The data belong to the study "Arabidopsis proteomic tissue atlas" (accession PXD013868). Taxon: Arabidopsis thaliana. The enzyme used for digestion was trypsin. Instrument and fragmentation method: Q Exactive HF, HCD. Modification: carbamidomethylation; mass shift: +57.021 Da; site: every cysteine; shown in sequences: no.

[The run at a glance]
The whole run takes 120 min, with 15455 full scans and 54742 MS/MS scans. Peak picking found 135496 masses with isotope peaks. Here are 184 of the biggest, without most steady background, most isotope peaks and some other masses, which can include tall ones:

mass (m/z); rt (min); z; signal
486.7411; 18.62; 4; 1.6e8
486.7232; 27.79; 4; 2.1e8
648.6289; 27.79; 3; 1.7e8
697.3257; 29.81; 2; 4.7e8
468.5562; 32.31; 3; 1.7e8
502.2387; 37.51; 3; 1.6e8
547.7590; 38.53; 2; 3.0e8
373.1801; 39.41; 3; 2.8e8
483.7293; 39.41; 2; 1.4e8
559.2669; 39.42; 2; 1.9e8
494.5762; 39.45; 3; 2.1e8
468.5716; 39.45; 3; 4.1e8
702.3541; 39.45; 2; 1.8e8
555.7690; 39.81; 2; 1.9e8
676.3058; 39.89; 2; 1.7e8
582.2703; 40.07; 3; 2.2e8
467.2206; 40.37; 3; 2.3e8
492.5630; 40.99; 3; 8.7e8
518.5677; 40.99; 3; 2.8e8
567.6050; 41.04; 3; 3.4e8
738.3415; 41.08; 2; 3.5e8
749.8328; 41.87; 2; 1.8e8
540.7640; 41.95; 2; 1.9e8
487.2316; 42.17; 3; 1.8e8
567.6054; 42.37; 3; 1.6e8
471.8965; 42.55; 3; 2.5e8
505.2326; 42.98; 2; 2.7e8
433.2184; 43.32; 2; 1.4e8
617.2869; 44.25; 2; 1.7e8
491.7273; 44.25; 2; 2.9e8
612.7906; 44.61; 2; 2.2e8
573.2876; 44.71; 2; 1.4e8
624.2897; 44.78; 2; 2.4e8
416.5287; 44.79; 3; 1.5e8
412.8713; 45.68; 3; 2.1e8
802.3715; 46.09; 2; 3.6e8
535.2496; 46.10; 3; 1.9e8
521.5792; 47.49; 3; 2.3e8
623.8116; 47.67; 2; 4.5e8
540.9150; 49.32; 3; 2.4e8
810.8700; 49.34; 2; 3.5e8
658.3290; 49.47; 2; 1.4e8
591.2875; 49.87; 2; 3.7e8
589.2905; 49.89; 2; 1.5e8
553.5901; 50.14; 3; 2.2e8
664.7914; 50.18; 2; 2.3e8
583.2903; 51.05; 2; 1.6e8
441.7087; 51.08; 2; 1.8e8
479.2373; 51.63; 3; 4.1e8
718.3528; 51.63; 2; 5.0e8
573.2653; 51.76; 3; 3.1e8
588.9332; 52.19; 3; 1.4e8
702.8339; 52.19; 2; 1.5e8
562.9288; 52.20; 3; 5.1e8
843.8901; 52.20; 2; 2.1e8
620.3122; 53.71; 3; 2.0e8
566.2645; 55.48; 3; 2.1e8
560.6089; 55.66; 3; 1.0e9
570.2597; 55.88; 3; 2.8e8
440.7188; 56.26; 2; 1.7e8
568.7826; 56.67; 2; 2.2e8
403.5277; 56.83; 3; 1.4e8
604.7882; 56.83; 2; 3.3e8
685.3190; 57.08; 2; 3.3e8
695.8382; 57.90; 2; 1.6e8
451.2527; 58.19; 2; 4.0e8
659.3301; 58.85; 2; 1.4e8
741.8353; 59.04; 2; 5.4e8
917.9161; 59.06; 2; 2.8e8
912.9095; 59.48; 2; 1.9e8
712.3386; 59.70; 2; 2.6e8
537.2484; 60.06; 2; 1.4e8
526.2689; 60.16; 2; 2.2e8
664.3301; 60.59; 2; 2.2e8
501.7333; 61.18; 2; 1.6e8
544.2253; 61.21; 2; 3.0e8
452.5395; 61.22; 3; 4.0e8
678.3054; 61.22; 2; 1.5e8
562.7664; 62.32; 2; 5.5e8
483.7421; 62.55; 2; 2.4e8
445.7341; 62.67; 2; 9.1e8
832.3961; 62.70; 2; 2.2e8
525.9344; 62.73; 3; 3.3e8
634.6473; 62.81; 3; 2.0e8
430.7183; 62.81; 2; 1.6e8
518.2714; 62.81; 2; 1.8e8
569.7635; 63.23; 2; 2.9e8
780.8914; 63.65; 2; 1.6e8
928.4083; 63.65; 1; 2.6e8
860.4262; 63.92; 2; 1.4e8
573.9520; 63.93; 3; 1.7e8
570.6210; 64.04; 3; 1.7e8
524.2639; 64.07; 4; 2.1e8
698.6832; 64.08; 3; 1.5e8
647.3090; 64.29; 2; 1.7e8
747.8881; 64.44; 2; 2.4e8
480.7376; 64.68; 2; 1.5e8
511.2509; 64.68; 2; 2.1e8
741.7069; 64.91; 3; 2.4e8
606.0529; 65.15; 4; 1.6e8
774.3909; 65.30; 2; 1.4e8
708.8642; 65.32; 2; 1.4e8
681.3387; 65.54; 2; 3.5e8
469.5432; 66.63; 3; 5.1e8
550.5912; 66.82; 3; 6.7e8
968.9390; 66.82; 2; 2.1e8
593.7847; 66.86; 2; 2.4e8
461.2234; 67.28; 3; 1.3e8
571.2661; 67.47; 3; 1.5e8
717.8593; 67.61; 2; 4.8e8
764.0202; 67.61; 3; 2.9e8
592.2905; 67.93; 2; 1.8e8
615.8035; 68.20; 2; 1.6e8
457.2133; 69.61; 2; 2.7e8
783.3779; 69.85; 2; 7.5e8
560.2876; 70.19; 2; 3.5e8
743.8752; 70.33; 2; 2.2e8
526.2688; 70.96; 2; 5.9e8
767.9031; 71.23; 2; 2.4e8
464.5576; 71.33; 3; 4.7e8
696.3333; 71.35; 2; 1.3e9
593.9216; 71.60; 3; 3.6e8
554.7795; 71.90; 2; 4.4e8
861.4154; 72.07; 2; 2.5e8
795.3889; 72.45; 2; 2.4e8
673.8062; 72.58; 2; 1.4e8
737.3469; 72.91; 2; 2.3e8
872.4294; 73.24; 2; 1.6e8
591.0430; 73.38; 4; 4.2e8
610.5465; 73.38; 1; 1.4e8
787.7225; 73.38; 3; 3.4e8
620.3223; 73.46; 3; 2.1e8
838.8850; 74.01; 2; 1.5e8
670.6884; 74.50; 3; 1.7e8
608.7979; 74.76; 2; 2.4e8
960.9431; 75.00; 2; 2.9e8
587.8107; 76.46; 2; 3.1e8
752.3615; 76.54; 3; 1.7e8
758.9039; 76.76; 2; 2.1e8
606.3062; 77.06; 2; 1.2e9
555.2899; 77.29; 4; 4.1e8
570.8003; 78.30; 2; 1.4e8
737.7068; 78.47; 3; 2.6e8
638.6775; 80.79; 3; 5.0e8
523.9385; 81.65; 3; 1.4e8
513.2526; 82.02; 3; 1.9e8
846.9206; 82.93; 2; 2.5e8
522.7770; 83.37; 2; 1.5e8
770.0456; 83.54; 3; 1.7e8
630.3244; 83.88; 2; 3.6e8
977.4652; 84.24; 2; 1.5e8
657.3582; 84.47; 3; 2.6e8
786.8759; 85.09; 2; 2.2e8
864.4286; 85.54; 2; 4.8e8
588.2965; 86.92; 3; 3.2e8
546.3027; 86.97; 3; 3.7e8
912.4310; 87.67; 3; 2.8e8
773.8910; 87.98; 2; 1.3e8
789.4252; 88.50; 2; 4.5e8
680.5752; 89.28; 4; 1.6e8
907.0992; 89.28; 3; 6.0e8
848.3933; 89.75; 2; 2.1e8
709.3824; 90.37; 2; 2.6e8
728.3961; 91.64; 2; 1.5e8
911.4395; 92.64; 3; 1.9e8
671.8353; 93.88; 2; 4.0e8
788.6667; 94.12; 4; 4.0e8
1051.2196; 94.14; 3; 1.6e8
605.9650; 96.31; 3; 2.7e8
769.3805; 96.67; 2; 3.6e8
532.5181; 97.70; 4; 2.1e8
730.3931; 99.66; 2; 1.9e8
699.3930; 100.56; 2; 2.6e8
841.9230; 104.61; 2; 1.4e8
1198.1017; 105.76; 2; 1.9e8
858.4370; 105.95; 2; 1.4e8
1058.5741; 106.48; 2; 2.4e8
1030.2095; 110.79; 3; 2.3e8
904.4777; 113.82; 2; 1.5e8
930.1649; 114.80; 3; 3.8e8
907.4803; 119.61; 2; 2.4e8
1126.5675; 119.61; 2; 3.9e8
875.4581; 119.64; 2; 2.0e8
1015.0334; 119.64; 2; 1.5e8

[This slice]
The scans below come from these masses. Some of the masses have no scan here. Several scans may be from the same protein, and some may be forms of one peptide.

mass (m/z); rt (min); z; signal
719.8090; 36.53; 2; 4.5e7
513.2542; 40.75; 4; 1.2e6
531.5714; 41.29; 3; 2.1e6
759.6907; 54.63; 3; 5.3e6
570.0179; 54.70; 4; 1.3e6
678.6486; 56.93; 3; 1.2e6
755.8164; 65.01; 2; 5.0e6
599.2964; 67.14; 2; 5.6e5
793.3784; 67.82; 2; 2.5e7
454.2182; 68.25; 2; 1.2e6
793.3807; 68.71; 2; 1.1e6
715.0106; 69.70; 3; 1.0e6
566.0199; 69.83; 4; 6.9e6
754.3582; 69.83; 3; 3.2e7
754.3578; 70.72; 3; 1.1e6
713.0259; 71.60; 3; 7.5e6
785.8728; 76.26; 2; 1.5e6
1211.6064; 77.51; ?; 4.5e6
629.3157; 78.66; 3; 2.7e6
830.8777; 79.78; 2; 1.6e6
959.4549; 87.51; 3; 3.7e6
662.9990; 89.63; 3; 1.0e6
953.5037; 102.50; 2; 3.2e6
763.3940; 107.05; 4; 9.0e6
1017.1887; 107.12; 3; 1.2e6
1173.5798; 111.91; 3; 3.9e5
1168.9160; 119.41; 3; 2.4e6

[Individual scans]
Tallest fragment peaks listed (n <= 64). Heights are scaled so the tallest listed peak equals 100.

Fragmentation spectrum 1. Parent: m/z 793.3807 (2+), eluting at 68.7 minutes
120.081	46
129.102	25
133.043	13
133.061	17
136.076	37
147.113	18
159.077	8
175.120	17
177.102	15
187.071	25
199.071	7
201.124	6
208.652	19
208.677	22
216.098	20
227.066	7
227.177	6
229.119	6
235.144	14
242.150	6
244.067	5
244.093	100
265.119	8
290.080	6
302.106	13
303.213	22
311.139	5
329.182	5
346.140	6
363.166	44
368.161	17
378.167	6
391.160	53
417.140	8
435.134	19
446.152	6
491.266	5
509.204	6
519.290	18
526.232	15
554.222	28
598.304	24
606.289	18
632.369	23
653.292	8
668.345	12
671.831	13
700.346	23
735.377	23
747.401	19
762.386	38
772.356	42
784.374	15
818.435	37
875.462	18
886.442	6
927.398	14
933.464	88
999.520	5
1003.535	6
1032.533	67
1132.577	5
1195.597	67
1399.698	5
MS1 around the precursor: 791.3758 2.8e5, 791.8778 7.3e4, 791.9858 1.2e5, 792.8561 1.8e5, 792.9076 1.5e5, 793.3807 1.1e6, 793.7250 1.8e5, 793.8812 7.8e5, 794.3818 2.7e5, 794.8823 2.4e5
Fragment annotation: b3 at 244.09, y8 at 933.46, y9 at 1032.53, y10 at 1195.60, b4 at 391.16, immonium F at 120.08, a4 at 363.17, immonium Y at 136.08, y7 at 818.44, b5 at 554.22, b2 at 187.07, y1-18 at 129.10, y10^2+ at 598.30, y12^2+ at 700.35, y5 at 632.37, y2 at 303.21, a3 at 216.10, y6 at 747.40, y1 at 147.11, y4 at 519.29, internal GFY at 368.16, precursor-18^2+ at 784.37, a5 at 526.23, y11^2+ at 671.83, a2 at 159.08, b6 at 653.29, internal DL-28 at 201.12, internal DL at 229.12, internal YVD at 378.17, internal FY at 311.14, y12 at 1399.70
Possible identities: {"DAGFYVDADLTDRK": "confident"}
Source protein: Threonine--tRNA ligase, mitochondrial 1 (THRRS, O04630)

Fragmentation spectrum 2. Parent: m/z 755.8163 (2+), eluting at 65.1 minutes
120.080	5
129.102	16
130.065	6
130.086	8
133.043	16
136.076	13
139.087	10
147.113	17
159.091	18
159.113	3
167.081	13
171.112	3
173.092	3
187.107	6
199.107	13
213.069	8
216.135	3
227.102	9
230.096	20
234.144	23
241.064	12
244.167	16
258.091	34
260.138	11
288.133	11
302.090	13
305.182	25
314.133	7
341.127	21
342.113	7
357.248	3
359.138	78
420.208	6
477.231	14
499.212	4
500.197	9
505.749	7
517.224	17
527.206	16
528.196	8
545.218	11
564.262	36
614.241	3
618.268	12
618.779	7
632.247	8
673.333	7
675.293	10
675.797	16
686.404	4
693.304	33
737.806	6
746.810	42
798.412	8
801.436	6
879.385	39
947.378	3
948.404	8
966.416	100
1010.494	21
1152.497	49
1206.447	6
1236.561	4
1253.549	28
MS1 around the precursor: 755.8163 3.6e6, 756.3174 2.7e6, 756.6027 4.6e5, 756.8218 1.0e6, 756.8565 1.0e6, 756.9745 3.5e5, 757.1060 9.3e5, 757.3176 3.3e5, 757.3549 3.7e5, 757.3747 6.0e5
Fragment annotation: y9 at 966.42, b3 at 359.14, y10 at 1152.50, precursor-18^2+ at 746.81, y8 at 879.39, y6 at 564.26, b2 at 258.09, y7 at 693.30, y11 at 1253.55, y3 at 305.18, y2 at 234.14, b3-18 at 341.13, a2 at 230.10, immonium W at 159.09, y1 at 147.11, a4 at 517.22, b4-18 at 527.21, y1-18 at 129.10, a1 at 133.04, y12^2+ at 675.80, y5 at 477.23, internal PT at 199.11, y11-18^2+ at 618.27, internal TW-28 at 260.14, internal TW at 288.13, b4 at 545.22, y7-18 at 675.29, b5 at 632.25, y1-17 at 130.09, y9-18 at 948.40, y4 at 420.21, b10 at 1206.45, b7 at 947.38, b5-18 at 614.24, internal PT-28 at 171.11, y2-18 at 216.14
Possible identities: {"CPTWSWESGDASK": "confident"}
Source protein: Autophagy-related protein 3 (ATG3, Q0WWQ1)

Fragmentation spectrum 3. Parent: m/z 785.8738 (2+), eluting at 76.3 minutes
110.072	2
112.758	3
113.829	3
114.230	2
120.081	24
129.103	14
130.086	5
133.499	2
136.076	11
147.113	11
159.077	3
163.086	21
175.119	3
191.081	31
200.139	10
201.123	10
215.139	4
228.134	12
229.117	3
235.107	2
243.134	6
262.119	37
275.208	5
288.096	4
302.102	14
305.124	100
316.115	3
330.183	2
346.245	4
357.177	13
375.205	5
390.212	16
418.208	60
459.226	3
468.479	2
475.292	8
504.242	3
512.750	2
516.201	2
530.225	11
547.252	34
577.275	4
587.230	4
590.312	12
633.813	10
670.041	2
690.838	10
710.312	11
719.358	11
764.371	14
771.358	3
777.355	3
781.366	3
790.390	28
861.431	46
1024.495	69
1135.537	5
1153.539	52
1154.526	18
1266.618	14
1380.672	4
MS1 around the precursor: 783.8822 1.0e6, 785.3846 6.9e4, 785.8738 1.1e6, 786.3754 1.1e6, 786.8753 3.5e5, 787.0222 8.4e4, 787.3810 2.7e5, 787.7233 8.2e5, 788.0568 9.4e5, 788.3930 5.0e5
Fragment annotation: b2 at 305.12, y9 at 1024.50, b3 at 418.21, y10 at 1153.54, y8 at 861.43, b4 at 547.25, b1 at 191.08, y7 at 790.39, immonium F at 120.08, a1 at 163.09, a3 at 390.21, y1-18 at 129.10, y11 at 1266.62, internal NLE at 357.18, internal NL at 228.13, y5 at 590.31, b4-17 at 530.23, y6 at 719.36, y1 at 147.11, b5 at 710.31, immonium Y at 136.08, y12^2+ at 690.84, internal AK at 200.14, y11^2+ at 633.81, y4 at 475.29, internal LE at 243.13, y1-17 at 130.09, y2 at 275.21, y10-18 at 1135.54, y3 at 346.25, y12 at 1380.67, y10^2+ at 577.28, b2-17 at 288.10, internal LE-28 at 215.14, y9-17^2+ at 504.24, precursor-17^2+ at 777.36, internal AED at 316.12, y9^2+ at 512.75, internal YA at 235.11
Possible identities: {"[Carbamyl]-FNLEYAAEDEAKK": "fairly confident"}
Source protein: Threonine--tRNA ligase, mitochondrial 1 (THRRS, O04630)

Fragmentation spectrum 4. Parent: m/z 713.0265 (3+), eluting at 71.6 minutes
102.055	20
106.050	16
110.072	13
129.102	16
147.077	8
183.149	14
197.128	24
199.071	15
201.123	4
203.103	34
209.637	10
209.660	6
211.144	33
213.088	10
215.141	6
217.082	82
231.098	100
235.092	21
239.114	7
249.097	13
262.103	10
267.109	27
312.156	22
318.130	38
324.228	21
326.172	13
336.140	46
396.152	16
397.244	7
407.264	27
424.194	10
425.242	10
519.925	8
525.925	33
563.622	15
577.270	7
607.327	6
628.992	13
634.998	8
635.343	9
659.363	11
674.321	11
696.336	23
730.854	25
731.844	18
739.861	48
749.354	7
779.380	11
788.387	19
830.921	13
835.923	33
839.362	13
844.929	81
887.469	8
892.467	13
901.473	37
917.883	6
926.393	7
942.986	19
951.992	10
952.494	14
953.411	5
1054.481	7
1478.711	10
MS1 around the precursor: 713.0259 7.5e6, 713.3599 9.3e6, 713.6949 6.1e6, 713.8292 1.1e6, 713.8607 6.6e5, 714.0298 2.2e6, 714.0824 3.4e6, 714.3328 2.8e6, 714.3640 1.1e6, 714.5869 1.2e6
Fragment annotation: internal TE at 231.10, y2-18 at 217.08, b15^2+ at 844.93, b13^2+ at 739.86, y3 at 336.14, y3-18 at 318.13, b16^2+ at 901.47, internal TE-28 at 203.10, internal IP at 211.14, b15-18^2+ at 835.92, b2 at 267.11, b13-18^2+ at 730.85, internal PV at 197.13, internal PVD at 312.16, internal IPL at 324.23, y2 at 235.09, a1 at 102.06, b17-18^2+ at 942.99, b14^2+ at 788.39, y1 at 106.05, b3 at 396.15, b17^2+ M+1 at 952.49, internal IP-28 at 183.15, immonium H at 110.07, internal DIP at 326.17, b2-18 at 249.10, b16-18^2+ at 892.47, b7 at 839.36, y6 at 659.36, b14-18^2+ at 779.38, b12-18^2+ at 674.32, internal PVDI at 425.24, b17^2+ at 951.99, internal TE-18 at 213.09, b13 at 1478.71, y8 at 887.47, b5-18 at 577.27, b9 at 1054.48, a2 at 239.11, b8 at 926.39, internal IT at 215.14
Possible identities: {"EHEKAEDSKPVDIPLITES": "confident"}
Source protein: 26S proteasome non-ATPase regulatory subunit 7 homolog B (RPN8B, Q9C774)

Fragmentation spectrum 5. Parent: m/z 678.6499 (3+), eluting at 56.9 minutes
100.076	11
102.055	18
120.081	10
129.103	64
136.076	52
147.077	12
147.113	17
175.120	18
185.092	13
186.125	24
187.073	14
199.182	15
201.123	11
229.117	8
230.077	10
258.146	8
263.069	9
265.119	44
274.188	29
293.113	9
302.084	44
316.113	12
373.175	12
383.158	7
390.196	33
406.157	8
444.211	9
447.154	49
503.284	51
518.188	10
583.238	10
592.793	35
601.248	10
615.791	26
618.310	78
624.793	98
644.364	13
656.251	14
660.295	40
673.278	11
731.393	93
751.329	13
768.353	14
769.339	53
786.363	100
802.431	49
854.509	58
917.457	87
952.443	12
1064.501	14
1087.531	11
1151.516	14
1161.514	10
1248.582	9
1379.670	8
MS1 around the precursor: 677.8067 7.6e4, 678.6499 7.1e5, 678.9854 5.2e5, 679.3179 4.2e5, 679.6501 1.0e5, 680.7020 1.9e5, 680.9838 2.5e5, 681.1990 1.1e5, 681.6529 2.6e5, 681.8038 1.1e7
Fragment annotation: b7 at 786.36, y11^2+ at 624.79, y6 at 731.39, y8 at 917.46, y5 at 618.31, y1-18 at 129.10, b7-17 at 769.34, y4 at 503.28, y7 at 802.43, internal PSM[Oxidation]D at 447.15, y11-64^2+ at 592.79, y3 at 390.20, y11-18^2+ at 615.79, b2 at 186.13, immonium E at 102.06, y1 at 147.11, y9 at 1064.50, b6-17 at 656.25, internal DA at 187.07, y10 at 1151.52, b7-18 at 768.35, internal PS at 185.09, y3-17 at 373.18, b9-18 at 952.44, internal LD-28 at 201.12, b6 at 673.28, y10-64 at 1087.53, internal DN at 230.08, internal PSM[Oxidation]DA at 518.19, y11 at 1248.58, b4 at 444.21, internal M[Oxidation]D at 263.07, y2-18 at 258.15, internal LD at 229.12
Possible identities: {"GKEEDNLPSM[Oxidation]DALDINEK": "confident"}
Source protein: Autophagy-related protein 3 (ATG3, Q0WWQ1)

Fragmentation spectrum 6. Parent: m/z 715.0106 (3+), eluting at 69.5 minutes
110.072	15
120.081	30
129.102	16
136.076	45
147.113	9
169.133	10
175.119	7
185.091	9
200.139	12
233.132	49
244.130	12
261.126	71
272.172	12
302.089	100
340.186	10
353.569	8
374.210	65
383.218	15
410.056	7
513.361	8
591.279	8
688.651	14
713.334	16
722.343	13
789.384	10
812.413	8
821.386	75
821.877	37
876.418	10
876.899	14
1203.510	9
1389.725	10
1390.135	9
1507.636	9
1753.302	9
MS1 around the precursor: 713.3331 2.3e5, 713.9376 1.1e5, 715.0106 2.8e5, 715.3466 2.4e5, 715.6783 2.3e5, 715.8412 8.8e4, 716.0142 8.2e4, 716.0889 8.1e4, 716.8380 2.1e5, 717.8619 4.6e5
Fragment annotation: y14^2+ at 821.39, b2 at 261.13, b3 at 374.21, a2 at 233.13, y6 at 713.33, y3 at 383.22, immonium H at 110.07, y15-17^2+ at 876.90, y14-64^2+ at 789.38, y15-18^2+ at 876.42, internal PEL at 340.19, y10 at 1203.51, y7 at 812.41, y1 at 175.12
Possible identities: {"M[Oxidation]LLQPELVM[Oxidation]EDVSQDHAR": "fairly confident"}
Source protein: Autophagy-related protein 3 (ATG3, Q0WWQ1)

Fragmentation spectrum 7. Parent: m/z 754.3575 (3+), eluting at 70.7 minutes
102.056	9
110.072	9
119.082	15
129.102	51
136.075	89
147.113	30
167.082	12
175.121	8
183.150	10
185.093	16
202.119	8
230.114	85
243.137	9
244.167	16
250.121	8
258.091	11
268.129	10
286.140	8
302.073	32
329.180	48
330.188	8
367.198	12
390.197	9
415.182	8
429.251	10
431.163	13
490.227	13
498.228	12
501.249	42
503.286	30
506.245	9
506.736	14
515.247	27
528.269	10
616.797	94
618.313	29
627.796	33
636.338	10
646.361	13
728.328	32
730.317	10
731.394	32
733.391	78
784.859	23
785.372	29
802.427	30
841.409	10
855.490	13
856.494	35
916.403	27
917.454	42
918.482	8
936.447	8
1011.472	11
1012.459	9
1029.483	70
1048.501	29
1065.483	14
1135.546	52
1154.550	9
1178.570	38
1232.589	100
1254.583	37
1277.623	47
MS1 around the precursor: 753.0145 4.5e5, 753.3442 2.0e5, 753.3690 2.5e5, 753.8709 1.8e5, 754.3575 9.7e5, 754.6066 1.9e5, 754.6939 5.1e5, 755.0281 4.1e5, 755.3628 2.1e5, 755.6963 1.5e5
Against scan 5, this peptide measures about 227.12 Da heavier. The peaks in common include that scan's y1, y3, y4, y5, y6, y7 and y8.
Fragment annotation: y11 at 1232.59, y11^2+ at 616.80, b9 at 1029.48, y10 at 1135.55, y1-18 at 129.10, y8 at 917.45, y6 at 731.39, y1 at 147.11, y4 at 503.29, y7 at 802.43, y5 at 618.31, y9 at 1048.50, b8 at 916.40, b9^2+ at 515.25, internal PS at 185.09, b9-17^2+ at 506.74, internal PSMD at 431.16, internal PS-18 at 167.08, b9-18 at 1011.47, b13^2+ at 730.32, b4 at 429.25, y3 at 390.20, immonium E at 102.06, b9-18^2+ at 506.25, y4-18^2+ at 243.14, b9-17 at 1012.46, b17^2+ at 936.45, internal DALD at 415.18
Possible identities: {"DKGKEEDNLPSMDALDINEK": "confident"}
Source protein: Autophagy-related protein 3 (ATG3, Q0WWQ1)

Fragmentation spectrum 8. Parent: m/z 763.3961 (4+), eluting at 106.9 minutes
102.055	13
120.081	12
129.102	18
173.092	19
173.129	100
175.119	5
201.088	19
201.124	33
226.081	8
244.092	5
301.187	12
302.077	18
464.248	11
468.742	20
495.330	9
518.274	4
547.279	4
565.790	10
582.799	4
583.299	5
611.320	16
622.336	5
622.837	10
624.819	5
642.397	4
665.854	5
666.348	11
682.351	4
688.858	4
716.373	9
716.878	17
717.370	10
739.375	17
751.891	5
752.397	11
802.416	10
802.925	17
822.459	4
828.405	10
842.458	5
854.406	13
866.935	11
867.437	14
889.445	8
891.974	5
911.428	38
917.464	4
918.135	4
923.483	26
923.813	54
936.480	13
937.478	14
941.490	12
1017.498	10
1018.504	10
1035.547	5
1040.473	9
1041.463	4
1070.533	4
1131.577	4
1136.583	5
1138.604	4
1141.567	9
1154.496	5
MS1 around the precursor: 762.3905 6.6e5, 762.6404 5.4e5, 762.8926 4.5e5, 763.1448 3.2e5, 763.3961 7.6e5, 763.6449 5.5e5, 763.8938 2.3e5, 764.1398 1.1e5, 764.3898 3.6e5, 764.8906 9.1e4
Fragment annotation: y9 at 911.43, b9-18 at 923.48, a2 at 173.09, b2 at 201.09, y1-18 at 129.10, y7 at 739.38, y5 at 611.32, immonium E at 102.06, y8 at 854.41, immonium F at 120.08, b9 at 941.49, y3 at 301.19, y4 at 464.25, b8 at 828.41, b11 at 1141.57, y10 at 1040.47, y11 at 1154.50, b17^2+ at 891.97, internal DGA at 244.09, b16^2+ at 842.46, y6 at 682.35, b10 at 1070.53, y22-17^2+ at 1138.60
Possible identities: {"AEADLKEAIEAFGKPLVLNEGDGAFYGPK isolated at M+1": "confident"}
Source protein: Threonine--tRNA ligase, mitochondrial 1 (THRRS, O04630)

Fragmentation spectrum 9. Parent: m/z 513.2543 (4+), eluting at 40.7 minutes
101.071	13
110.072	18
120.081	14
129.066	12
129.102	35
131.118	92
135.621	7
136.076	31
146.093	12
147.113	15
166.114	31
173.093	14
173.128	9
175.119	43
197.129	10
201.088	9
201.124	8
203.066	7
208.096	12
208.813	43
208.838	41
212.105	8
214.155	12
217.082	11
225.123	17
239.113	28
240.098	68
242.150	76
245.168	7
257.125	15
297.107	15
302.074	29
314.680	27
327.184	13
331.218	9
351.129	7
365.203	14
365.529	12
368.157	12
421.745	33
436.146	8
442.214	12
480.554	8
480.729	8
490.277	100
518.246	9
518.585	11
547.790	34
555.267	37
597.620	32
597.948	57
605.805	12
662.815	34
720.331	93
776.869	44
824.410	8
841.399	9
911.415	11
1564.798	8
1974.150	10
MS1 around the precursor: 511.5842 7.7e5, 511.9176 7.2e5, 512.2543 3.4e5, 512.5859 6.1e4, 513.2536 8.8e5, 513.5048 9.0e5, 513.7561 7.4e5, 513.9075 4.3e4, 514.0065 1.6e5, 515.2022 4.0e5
Fragment annotation: y8^2+ at 490.28, y12^2+ at 720.33, b2 at 242.15, y13^2+ at 776.87, y1 at 175.12, y9^2+ at 547.79, y11^2+ at 662.82, y7^2+ at 421.75, y2^2+ at 166.11, y5^2+ at 314.68, immonium H at 110.07, b2-17 at 225.12, internal QQ at 257.13, internal AE-28 at 173.09, y6^2+ at 365.20, immonium Q at 101.07, y8^3+ at 327.18, y9^3+ at 365.53, y11^3+ at 442.21, a2 at 214.16, y13^3+ M+1 at 518.59, b7 at 841.40, internal AE at 201.09, y2 at 331.22, y13^3+ at 518.25, y12^3+ at 480.55
Possible identities: {"LQQQLDDDDHLTPAERR": "confident"}
Source protein: Uncharacterized protein (AXX17_At1g17580, A0A178WL35)

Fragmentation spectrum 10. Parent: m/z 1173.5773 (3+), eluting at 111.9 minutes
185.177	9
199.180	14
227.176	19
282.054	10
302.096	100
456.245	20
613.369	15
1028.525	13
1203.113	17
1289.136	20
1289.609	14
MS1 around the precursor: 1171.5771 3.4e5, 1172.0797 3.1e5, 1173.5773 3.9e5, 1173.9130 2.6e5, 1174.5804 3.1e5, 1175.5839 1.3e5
Fragment annotation: y24^2+ at 1289.14, b4 at 456.25, b2 at 227.18, y22^2+ at 1203.11, y6 at 613.37, a2 at 199.18, y19^2+ at 1028.53
Possible identities: {"ILNDPELM[Oxidation]TAFSDPEVMAALQDVM[Oxidation]KNPANLAK": "doubtful", "ILNDPELM[Oxidation]TAFSDPEVM[Oxidation]AALQDVMKNPANLAK": "doubtful"}
Positional isomers that this scan does not fully resolve.
Source protein: FAM10 family protein At4g22670 (At4g22670, Q93YR3), if the peptide is right

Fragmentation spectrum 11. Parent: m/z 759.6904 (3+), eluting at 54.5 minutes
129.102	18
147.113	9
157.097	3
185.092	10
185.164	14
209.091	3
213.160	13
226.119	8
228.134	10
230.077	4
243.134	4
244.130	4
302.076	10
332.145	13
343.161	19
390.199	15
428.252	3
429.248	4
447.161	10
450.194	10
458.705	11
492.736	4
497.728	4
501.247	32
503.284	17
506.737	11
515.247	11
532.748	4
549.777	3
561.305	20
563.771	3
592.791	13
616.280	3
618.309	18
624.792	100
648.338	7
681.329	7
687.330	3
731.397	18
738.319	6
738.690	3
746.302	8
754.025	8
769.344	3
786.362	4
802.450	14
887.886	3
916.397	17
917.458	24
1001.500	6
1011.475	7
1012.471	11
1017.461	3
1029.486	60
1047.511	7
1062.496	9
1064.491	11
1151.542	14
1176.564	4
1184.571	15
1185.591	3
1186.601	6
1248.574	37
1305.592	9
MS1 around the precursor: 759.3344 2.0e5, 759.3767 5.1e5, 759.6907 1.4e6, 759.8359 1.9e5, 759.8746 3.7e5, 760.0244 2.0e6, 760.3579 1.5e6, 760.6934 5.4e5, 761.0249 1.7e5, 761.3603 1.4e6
Against scan 7, this peptide measures about 16.00 Da heavier. Recurring here: scan 7's b9, b9^2+, y1, y3, y4, y5, y6 and y8. Shifted by that mass, divided by the ion's charge: scan 7's b13^2+ to 738.32, y9 to 1064.49, y10 to 1151.54, y11 to 1248.57, y11^2+ to 624.79.
Fragment annotation: y11^2+ at 624.79, b9 at 1029.49, y11 at 1248.57, y8 at 917.46, internal DNL at 343.16, y5 at 618.31, y1-18 at 129.10, y6 at 731.40, b8 at 916.40, y4 at 503.28, y3 at 390.20, y11-64 at 1184.57, y10 at 1151.54, y11-64^2+ at 592.79, b9^2+ at 515.25, b9-17 at 1012.47, b8^2+ at 458.71, y9 at 1064.49, b9-17^2+ at 506.74, b8-17^2+ at 450.19, internal NL at 228.13, internal PS at 185.09, y1 at 147.11, b2-18 at 226.12, precursor-17^3+ at 754.03, y12^2+ at 681.33, b9-18 at 1011.48, b13^2+ at 738.32, b4 at 429.25, b2 at 244.13, y9^2+ at 532.75, internal DN at 230.08, y18^2+ at 1017.46, b10^2+ at 563.77, b16^2+ at 887.89, b6 at 687.33, y11-17^2+ at 616.28, internal PS-28 at 157.10
Possible identities: {"DKGKEEDNLPSM[Oxidation]DALDINEK": "confident"}
Source protein: Autophagy-related protein 3 (ATG3, Q0WWQ1)

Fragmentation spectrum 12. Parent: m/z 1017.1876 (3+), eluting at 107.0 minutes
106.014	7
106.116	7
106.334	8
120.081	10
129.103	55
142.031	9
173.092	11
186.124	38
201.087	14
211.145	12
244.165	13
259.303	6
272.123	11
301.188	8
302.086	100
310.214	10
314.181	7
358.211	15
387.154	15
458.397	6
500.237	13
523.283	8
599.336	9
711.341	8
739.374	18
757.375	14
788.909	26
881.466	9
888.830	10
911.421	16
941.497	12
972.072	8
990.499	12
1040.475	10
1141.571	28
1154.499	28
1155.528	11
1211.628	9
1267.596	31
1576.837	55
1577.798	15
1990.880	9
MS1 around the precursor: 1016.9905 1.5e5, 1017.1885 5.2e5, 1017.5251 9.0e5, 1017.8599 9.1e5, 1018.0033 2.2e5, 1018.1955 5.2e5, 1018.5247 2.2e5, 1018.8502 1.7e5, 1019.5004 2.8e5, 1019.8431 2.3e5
Fragment annotation: y1-18 at 129.10, internal GK at 186.12, y12 at 1267.60, b11 at 1141.57, y11 at 1154.50, y15^2+ at 788.91, y7 at 739.37, y9 at 911.42, b4 at 387.15, b7 at 757.38, b2 at 201.09, b5 at 500.24, y2 at 244.17, b9 at 941.50, y19^2+ at 990.50, internal PL at 211.15, b3 at 272.12, a2 at 173.09, immonium F at 120.08, y10 at 1040.48, internal PLV at 310.21, y23^2+ at 1211.63, y17^2+ at 881.47, y3 at 301.19
Possible identities: {"AEADLKEAIEAFGKPLVLNEGDGAFYGPK": "confident"}
Source protein: Threonine--tRNA ligase, mitochondrial 1 (THRRS, O04630)

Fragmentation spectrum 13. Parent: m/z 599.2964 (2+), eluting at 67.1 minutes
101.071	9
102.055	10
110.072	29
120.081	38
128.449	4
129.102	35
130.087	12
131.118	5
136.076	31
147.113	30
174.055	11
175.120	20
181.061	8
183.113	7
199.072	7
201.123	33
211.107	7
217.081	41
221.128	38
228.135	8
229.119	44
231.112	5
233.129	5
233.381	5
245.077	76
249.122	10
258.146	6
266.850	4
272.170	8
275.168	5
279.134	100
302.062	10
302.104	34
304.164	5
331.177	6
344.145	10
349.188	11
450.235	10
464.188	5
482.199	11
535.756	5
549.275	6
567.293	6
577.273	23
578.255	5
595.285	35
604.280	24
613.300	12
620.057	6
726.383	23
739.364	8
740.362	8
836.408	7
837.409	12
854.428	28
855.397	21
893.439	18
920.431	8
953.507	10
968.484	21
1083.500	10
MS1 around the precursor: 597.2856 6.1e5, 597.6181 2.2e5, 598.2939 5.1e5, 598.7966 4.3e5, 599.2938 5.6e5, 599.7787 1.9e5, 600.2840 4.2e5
Fragment annotation: b2 at 245.08, a2 at 217.08, y1-18 at 129.10, y4-18 at 595.29, immonium Y at 136.08, y1 at 147.11, y5 at 726.38, y4 at 613.30, y6-17 at 837.41, y1-17 at 130.09, y2 at 349.19, immonium E at 102.06, y3 at 450.24, b3 at 344.15, y7 at 953.51, immonium Q at 101.07, y2-18 at 331.18
Possible identities: {"DEVQIYTW[Oxidation]K": "fairly confident"}
Source protein: Histone deacetylase complex subunit SAP18 (At2g45640, O64644)

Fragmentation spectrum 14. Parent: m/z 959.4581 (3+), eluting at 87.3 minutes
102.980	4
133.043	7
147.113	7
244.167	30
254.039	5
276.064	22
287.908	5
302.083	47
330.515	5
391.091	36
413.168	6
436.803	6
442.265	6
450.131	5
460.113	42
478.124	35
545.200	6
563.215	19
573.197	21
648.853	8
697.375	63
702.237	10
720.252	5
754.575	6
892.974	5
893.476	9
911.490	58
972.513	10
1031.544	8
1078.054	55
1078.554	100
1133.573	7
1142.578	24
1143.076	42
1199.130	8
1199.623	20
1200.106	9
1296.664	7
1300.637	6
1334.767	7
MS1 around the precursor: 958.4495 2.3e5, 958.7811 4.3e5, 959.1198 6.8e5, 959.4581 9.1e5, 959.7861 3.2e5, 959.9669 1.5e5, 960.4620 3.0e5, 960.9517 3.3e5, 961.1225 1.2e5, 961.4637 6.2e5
Fragment annotation: y19^2+ M+1 at 1078.55, y19^2+ at 1078.05, y20^2+ M+1 at 1143.08, b4-18 at 460.11, b3 at 391.09, b4 at 478.12, y2 at 244.17, y20^2+ at 1142.58, b2 at 276.06, b5-18 at 573.20, y21^2+ M+1 at 1199.62, b6-18 at 702.24, y15^2+ M+1 at 893.48, y21^2+ at 1199.13, y20-18^2+ at 1133.57, y1 at 147.11, y12 at 1334.77, a1 at 133.04, y4 at 442.27, b6 at 720.25, y15^2+ at 892.97, a4 at 450.13
Possible identities: {"CDDSIEPDSAWYTPLRPCVVAPTPK isolated at M+2": "fairly confident"}
Source protein: Probable methyltransferase PMT20 (At1g31850, Q9C6S7)

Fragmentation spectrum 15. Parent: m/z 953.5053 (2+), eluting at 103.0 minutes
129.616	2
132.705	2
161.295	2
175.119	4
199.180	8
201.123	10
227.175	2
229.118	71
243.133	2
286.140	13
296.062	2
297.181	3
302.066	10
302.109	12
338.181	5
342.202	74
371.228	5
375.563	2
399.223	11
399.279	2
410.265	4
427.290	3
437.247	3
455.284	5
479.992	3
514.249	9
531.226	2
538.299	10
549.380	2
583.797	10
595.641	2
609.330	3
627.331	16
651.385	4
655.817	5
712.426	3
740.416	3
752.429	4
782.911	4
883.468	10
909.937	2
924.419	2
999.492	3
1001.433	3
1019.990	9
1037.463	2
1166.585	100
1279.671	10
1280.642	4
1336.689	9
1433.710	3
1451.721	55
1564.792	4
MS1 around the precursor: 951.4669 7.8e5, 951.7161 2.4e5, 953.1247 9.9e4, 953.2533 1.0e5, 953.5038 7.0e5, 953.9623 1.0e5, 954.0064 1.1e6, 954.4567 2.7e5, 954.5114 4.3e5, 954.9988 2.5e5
Fragment annotation: y10 at 1166.59, b3 at 342.20, b2 at 229.12, y13 at 1451.72, b6 at 627.33, internal IN[Deamidated]G at 286.14, internal LIN[Deamidated]G at 399.22, y10^2+ at 583.80, y7 at 883.47, a2 at 201.12, y11 at 1279.67, y4 at 538.30, y12 at 1336.69, internal LI-28 at 199.18, y2 at 338.18, b4 at 455.28, y6 at 752.43, y1 at 175.12, y14^2+ at 782.91, y14 at 1564.79, y5 at 651.39, b6-18 at 609.33, b7 at 740.42, y3 at 437.25, a7 at 712.43, a4 at 427.29, y13-18 at 1433.71, internal LI at 227.18, internal EL at 243.13
Possible identities: {"VELIN[Deamidated]GLPADMTITVYR": "confident"}
Source protein: Threonine--tRNA ligase, mitochondrial 1 (THRRS, O04630)

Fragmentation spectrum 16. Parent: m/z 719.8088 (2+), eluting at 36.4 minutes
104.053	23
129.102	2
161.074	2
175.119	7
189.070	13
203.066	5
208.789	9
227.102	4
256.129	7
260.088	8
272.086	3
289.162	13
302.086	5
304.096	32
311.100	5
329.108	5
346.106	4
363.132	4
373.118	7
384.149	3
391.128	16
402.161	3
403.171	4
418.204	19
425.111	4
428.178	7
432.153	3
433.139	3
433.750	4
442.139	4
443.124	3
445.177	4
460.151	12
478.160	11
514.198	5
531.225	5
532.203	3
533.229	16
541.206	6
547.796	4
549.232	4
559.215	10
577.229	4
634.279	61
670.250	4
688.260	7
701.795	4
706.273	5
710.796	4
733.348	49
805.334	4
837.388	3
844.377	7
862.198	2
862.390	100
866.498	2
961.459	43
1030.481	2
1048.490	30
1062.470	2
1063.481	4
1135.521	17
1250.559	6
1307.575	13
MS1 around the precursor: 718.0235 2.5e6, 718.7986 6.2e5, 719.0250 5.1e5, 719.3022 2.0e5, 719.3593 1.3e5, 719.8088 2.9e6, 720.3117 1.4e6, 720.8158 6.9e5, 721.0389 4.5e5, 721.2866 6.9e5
Fragment annotation: y7 at 862.39, y5 at 634.28, y6 at 733.35, y8 at 961.46, b3 at 304.10, y9 at 1048.49, immonium M at 104.05, y3 at 418.20, y10 at 1135.52, y4 at 533.23, b4 at 391.13, y2 at 289.16, y12 at 1307.58, b2 at 189.07, b5-18 at 460.15, b5 at 478.16, b6-18 at 559.22, internal GDS at 260.09, y7-18 at 844.38, b4-18 at 373.12, y1 at 175.12, b7-18 at 688.26, y11 at 1250.56, b7 at 706.27, internal DS at 203.07, a4 at 363.13, a6 at 549.23, b6 at 577.23, b8 at 805.33, a2 at 161.07, y9-18 at 1030.48
Possible identities: {"MGDSSVEVTDENR": "confident"}
Source protein: FAM10 family protein At4g22670 (At4g22670, Q93YR3)

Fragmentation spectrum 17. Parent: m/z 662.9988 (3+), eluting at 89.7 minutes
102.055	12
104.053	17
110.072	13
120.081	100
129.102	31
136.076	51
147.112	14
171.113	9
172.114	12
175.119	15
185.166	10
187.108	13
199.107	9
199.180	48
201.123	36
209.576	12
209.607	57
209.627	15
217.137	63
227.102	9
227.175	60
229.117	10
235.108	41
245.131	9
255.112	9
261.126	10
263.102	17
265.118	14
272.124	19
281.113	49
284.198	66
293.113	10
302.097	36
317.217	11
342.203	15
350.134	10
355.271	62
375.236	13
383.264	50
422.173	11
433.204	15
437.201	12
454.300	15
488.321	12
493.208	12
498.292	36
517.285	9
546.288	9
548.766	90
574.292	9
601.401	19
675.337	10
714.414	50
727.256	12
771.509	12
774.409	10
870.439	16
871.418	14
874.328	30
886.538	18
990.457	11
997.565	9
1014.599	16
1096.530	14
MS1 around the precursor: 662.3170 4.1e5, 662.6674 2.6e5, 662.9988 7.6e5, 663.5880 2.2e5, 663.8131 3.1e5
Fragment annotation: immonium F at 120.08, b8 at 874.33, y5 at 601.40, y8 at 886.54, y9 at 1014.60, y1 at 175.12, immonium H at 110.07, y3 at 375.24, y7 at 771.51, b7 at 727.26, y4 at 488.32, immonium E at 102.06, y9-17 at 997.57
Possible identities: {"HSEDSNGFVQDGIILSLR": "fairly confident"}
Source protein: Probable magnesium transporter NIPA5 (At4g09640, F4JKQ7)

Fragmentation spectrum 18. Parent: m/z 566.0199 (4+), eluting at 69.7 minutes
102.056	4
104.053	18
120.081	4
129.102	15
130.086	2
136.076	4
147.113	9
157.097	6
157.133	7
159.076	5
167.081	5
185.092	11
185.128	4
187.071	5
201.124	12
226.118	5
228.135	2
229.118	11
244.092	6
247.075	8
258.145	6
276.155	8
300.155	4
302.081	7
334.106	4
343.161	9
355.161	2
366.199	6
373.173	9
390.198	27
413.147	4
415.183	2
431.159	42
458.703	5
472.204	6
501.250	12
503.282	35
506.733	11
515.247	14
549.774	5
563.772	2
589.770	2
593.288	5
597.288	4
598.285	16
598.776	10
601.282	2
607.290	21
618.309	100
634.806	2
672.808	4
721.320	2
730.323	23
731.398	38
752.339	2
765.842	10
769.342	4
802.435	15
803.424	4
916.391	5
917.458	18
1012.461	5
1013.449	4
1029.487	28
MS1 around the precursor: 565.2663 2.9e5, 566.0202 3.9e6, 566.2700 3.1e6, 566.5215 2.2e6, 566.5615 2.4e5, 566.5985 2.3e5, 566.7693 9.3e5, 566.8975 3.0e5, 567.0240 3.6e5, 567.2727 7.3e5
Same neutral mass as scan 7, at another charge. Shared peaks include scan 7's b13^2+, y1, y3, y4, y5, y6, y7 and y8.
Fragment annotation: y5 at 618.31, internal PSMD at 431.16, y6 at 731.40, y4 at 503.28, b9 at 1029.49, y3 at 390.20, b13^2+ at 730.32, b11^2+ at 607.29, immonium M at 104.05, y8 at 917.46, b11-18^2+ at 598.29, y7 at 802.44, y1-18 at 129.10, b9^2+ at 515.25, internal LD-28 at 201.12, internal LD at 229.12, internal PS at 185.09, b9-17^2+ at 506.73, b14^2+ at 765.84, b11-17^2+ at 598.78, y3-17 at 373.17, y1 at 147.11, internal DNL at 343.16, internal MD at 247.08, y2 at 276.16, internal AL-28 at 157.13, y2-18 at 258.15, internal PS-28 at 157.10, y6^2+ at 366.20, internal NE at 244.09, internal EDNL at 472.20, internal DA at 187.07, b8 at 916.39, internal DA-28 at 159.08, b2-18 at 226.12, b9-17 at 1012.46, b8^2+ at 458.70, internal PS-18 at 167.08, internal DAL at 300.16, internal SMD at 334.11, b12^2+ at 672.81, immonium E at 102.06, internal AL at 185.13, y5-17 at 601.28, y1-17 at 130.09, b13-18^2+ at 721.32, internal DALD at 415.18, b10^2+ at 563.77, internal NL at 228.14
Possible identities: {"DKGKEEDNLPSMDALDINEK": "confident"}
Source protein: Autophagy-related protein 3 (ATG3, Q0WWQ1)

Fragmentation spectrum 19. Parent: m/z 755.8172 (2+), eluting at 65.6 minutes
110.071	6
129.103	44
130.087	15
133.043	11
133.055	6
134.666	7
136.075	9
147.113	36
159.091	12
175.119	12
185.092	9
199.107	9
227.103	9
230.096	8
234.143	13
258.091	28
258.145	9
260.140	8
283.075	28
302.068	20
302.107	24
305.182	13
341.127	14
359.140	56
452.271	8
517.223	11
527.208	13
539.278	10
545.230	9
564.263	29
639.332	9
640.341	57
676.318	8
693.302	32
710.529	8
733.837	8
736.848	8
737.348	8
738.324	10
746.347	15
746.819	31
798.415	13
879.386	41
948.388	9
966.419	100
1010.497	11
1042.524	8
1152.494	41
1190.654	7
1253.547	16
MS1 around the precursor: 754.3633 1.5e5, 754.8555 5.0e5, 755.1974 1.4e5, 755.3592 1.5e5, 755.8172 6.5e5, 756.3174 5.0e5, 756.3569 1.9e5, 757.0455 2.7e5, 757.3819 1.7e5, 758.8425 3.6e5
The same precursor as scan 2. The peaks in common include that scan's y2, y3, y6, y7, y8, y9, y10 and y11.
Fragment annotation: y9 at 966.42, b3 at 359.14, y1-18 at 129.10, y8 at 879.39, y10 at 1152.49, y1 at 147.11, y7 at 693.30, precursor-18^2+ at 746.82, y6 at 564.26, b2 at 258.09, y11 at 1253.55, y1-17 at 130.09, b3-18 at 341.13, y3 at 305.18, y2 at 234.14, b4-18 at 527.21, immonium W at 159.09, a1 at 133.04, internal PT at 199.11, a2 at 230.10
Possible identities: {"CPTWSWESGDASK": "confident"}
Source protein: Autophagy-related protein 3 (ATG3, Q0WWQ1)

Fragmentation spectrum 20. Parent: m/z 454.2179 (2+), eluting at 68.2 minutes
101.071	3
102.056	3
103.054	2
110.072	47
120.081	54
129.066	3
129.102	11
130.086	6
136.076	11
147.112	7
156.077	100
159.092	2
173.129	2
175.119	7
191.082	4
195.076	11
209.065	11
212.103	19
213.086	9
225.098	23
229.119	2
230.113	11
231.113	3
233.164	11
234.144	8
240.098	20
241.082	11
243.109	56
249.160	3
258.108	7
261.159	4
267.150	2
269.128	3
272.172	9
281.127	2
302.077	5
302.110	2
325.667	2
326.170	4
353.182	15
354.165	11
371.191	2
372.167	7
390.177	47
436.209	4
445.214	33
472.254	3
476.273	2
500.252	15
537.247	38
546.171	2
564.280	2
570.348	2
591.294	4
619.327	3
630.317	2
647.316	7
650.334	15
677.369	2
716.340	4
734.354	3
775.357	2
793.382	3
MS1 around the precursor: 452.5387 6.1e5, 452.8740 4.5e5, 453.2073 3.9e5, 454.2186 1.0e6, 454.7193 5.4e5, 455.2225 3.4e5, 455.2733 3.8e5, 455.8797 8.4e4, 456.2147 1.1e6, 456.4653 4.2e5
Fragment annotation: y1 at 156.08, y2 at 243.11, immonium F at 120.08, immonium H at 110.07, y3 at 390.18, y4 at 537.25, precursor-18^2+ at 445.21, y2-18 at 225.10, b2-18 at 240.10, y5 at 650.33, b3-18 at 353.18, b4-18 at 500.25, b2-17 at 241.08, b3-17 at 354.17, a2 at 230.11, internal LF-28 at 233.16, y3-18 at 372.17, b5-18 at 647.32, b2 at 258.11, internal LF at 261.16, b6-18 at 734.35, immonium E at 102.06, y4^2+ at 269.13, a1 at 101.07, b3 at 371.19, y5^2+ at 325.67
Possible identities: {"QELFFSH": "confident"}
Source protein: Threonine--tRNA ligase, mitochondrial 1 (THRRS, O04630)

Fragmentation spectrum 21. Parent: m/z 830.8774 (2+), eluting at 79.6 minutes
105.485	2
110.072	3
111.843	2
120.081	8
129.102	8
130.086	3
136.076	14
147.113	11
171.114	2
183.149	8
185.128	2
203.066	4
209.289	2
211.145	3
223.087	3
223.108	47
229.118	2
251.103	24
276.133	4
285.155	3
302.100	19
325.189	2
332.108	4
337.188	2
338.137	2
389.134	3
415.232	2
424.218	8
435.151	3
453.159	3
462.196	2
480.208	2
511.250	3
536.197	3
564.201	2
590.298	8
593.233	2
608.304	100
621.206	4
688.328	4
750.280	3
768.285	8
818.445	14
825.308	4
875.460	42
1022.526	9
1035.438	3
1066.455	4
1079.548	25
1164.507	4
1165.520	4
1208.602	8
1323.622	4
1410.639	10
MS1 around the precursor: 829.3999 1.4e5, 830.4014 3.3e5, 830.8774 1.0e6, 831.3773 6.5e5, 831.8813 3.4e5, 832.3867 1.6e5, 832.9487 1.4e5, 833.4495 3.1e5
Fragment annotation: y5 at 608.30, a2 at 223.11, y8 at 875.46, y10 at 1079.55, b2 at 251.10, internal DEG at 302.10, y7 at 818.45, immonium Y at 136.08, y1 at 147.11, y13 at 1410.64, y9 at 1022.53, y1-18 at 129.10, y11 at 1208.60, y5-18 at 590.30, internal PI-28 at 183.15, b7-18 at 768.29, immonium F at 120.08, y3 at 424.22, b6-18 at 621.21, internal SD at 203.07, y12 at 1323.62, internal SDE at 332.11, b8-18 at 825.31, b4-18 at 435.15, internal PI at 211.15, y4 at 511.25, y1-17 at 130.09, b10-18 at 1035.44, b4 at 453.16, b3 at 338.14, y2 at 337.19, internal PSSW[Trp->Kynurenin] at 462.20, b5-18 at 564.20, internal FGPI at 415.23
Possible identities: {"SYSDEGFGPIPSSW[Trp->Kynurenin]K": "fairly confident"}
Source protein: Subtilisin-like protease SBT1.7 (SBT1.7, O65351)

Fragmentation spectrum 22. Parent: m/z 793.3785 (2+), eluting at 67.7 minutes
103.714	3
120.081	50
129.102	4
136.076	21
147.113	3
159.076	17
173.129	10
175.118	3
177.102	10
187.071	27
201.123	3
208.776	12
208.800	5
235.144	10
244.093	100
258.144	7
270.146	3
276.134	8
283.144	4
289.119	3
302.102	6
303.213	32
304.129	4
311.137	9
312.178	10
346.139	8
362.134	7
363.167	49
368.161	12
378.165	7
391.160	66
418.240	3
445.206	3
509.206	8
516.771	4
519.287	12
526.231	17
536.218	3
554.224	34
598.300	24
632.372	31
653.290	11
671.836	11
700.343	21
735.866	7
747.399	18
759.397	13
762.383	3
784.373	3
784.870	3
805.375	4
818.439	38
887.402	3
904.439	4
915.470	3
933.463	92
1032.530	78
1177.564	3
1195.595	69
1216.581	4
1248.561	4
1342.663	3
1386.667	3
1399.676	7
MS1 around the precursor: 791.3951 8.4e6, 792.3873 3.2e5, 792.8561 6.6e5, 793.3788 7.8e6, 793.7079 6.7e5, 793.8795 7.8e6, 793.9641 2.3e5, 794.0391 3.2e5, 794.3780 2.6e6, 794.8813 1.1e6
The same precursor as scan 1. The peaks in common include scan 1's y7, y8, y9, y10, y10^2+, y11^2+, y12 and y12^2+.
Fragment annotation: b3 at 244.09, y8 at 933.46, y9 at 1032.53, y10 at 1195.60, b4 at 391.16, immonium F at 120.08, a4 at 363.17, y7 at 818.44, b5 at 554.22, y2 at 303.21, y5 at 632.37, b2 at 187.07, y10^2+ at 598.30, immonium Y at 136.08, y12^2+ at 700.34, y6 at 747.40, a5 at 526.23, a2 at 159.08, internal GFY at 368.16, y4 at 519.29, y11^2+ at 671.84, b6 at 653.29, internal FY at 311.14, internal AGF at 276.13, y13^2+ at 735.87, y12 at 1399.68, internal YVD at 378.17, internal FY-28 at 283.14, y9^2+ at 516.77, y1-18 at 129.10, y11 at 1342.66, precursor-17^2+ at 784.87, y1 at 147.11, precursor-18^2+ at 784.37, b5-18 at 536.22, y3 at 418.24
Possible identities: {"DAGFYVDADLTDRK": "confident"}
Source protein: Threonine--tRNA ligase, mitochondrial 1 (THRRS, O04630)

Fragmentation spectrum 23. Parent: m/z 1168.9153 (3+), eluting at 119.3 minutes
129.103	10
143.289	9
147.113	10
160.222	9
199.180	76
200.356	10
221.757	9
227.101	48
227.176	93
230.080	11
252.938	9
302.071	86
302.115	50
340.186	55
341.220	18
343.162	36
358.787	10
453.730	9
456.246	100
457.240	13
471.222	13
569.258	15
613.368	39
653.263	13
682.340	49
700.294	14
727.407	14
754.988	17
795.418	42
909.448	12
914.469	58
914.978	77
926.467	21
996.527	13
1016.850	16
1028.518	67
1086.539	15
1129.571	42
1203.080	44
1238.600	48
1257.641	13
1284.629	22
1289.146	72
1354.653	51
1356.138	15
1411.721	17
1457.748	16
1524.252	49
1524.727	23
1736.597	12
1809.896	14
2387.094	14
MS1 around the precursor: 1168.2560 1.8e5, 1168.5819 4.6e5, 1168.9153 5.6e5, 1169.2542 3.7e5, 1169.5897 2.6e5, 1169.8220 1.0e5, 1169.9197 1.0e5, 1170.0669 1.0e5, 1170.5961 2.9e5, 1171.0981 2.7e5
Fragment annotation: b4 at 456.25, b2 at 227.18, a2 at 199.18, y24^2+ at 1289.15, y19^2+ at 1028.52, internal PEL at 340.19, y25^2+ at 1354.65, b6 at 682.34, y28^2+ at 1524.25, internal PE at 227.10, y23^2+ at 1238.60, y22^2+ at 1203.08, b7 at 795.42, y21^2+ at 1129.57, y6 at 613.37, internal LND at 343.16, b8 at 926.47, b3 at 341.22, y7 at 727.41, b8-17 at 909.45, internal ND at 230.08, y1-18 at 129.10, y1 at 147.11
Possible identities: {"ILNDPELMTAFSDPEVMAALQDVM[Oxidation]KNPANLAK isolated at M+2": "tentative", "ILNDPELMTAFSDPEVM[Oxidation]AALQDVMKNPANLAK isolated at M+2": "tentative"}
Positional isomers that this scan does not fully resolve.
Source protein: FAM10 family protein At4g22670 (At4g22670, Q93YR3)

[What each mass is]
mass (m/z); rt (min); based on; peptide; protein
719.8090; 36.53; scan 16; MGDSSVEVTDENR; At4g22670
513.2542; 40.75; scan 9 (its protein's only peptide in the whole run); LQQQLDDDDHLTPAERR; Uncharacterized protein (A0A178WL35) (rests on one peptide)
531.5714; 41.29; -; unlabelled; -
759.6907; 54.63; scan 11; DKGKEEDNLPSM[Oxidation]DALDINEK; ATG3
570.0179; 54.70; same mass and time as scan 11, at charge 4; DKGKEEDNLPSM[Oxidation]DALDINEK; ATG3
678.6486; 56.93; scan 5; GKEEDNLPSM[Oxidation]DALDINEK; ATG3
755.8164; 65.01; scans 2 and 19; CPTWSWESGDASK; ATG3
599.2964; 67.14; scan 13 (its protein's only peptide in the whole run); DEVQIYTW[Oxidation]K; At2g45640 (rests on one peptide)
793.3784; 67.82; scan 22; DAGFYVDADLTDRK; THRRS
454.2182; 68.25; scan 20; QELFFSH; THRRS
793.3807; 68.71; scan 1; DAGFYVDADLTDRK; THRRS
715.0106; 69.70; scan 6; M[Oxidation]LLQPELVM[Oxidation]EDVSQDHAR; ATG3
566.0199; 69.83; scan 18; DKGKEEDNLPSMDALDINEK; ATG3
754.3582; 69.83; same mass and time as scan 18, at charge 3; DKGKEEDNLPSMDALDINEK; ATG3
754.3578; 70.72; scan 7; DKGKEEDNLPSMDALDINEK; ATG3
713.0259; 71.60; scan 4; EHEKAEDSKPVDIPLITES; RPN8B
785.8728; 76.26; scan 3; [Carbamyl]-FNLEYAAEDEAKK; THRRS
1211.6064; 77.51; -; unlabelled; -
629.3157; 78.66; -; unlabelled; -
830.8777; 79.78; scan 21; SYSDEGFGPIPSSW[Trp->Kynurenin]K; SBT1.7
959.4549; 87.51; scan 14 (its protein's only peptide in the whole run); CDDSIEPDSAWYTPLRPCVVAPTPK isolated at M+2; At1g31850 (rests on one peptide)
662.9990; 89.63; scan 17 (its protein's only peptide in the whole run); HSEDSNGFVQDGIILSLR; At4g09640 (rests on one peptide)
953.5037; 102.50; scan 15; VELIN[Deamidated]GLPADMTITVYR; THRRS
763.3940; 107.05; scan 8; AEADLKEAIEAFGKPLVLNEGDGAFYGPK isolated at M+1; THRRS
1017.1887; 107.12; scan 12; AEADLKEAIEAFGKPLVLNEGDGAFYGPK; THRRS
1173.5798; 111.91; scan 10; ILNDPELM[Oxidation]TAFSDPEVMAALQDVM[Oxidation]KNPANLAK (only a guess); At4g22670, if the peptide is right
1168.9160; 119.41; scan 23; ILNDPELMTAFSDPEVMAALQDVM[Oxidation]KNPANLAK isolated at M+2 (site uncertain); At4g22670

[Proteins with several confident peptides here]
- Scans 1, 3, 8, 12, 15, 20 and 22: 5 peptides of Threonine--tRNA ligase, mitochondrial 1 (THRRS, O04630). These scans cover residues 231-247, 324-330, 509-537, 565-577 and 637-650 of its 709 residues.
- Scans 2, 5, 6, 7, 11, 18 and 19: 4 peptides of Autophagy-related protein 3 (ATG3, Q0WWQ1). These scans cover residues 49-61, 117-136 and 220-237 of its 313 residues.
- Scans 16 and 23: 2 peptides of FAM10 family protein At4g22670 (At4g22670, Q93YR3). These scans cover residues 108-120 and 388-419 of its 441 residues. Scan 10 may belong here too.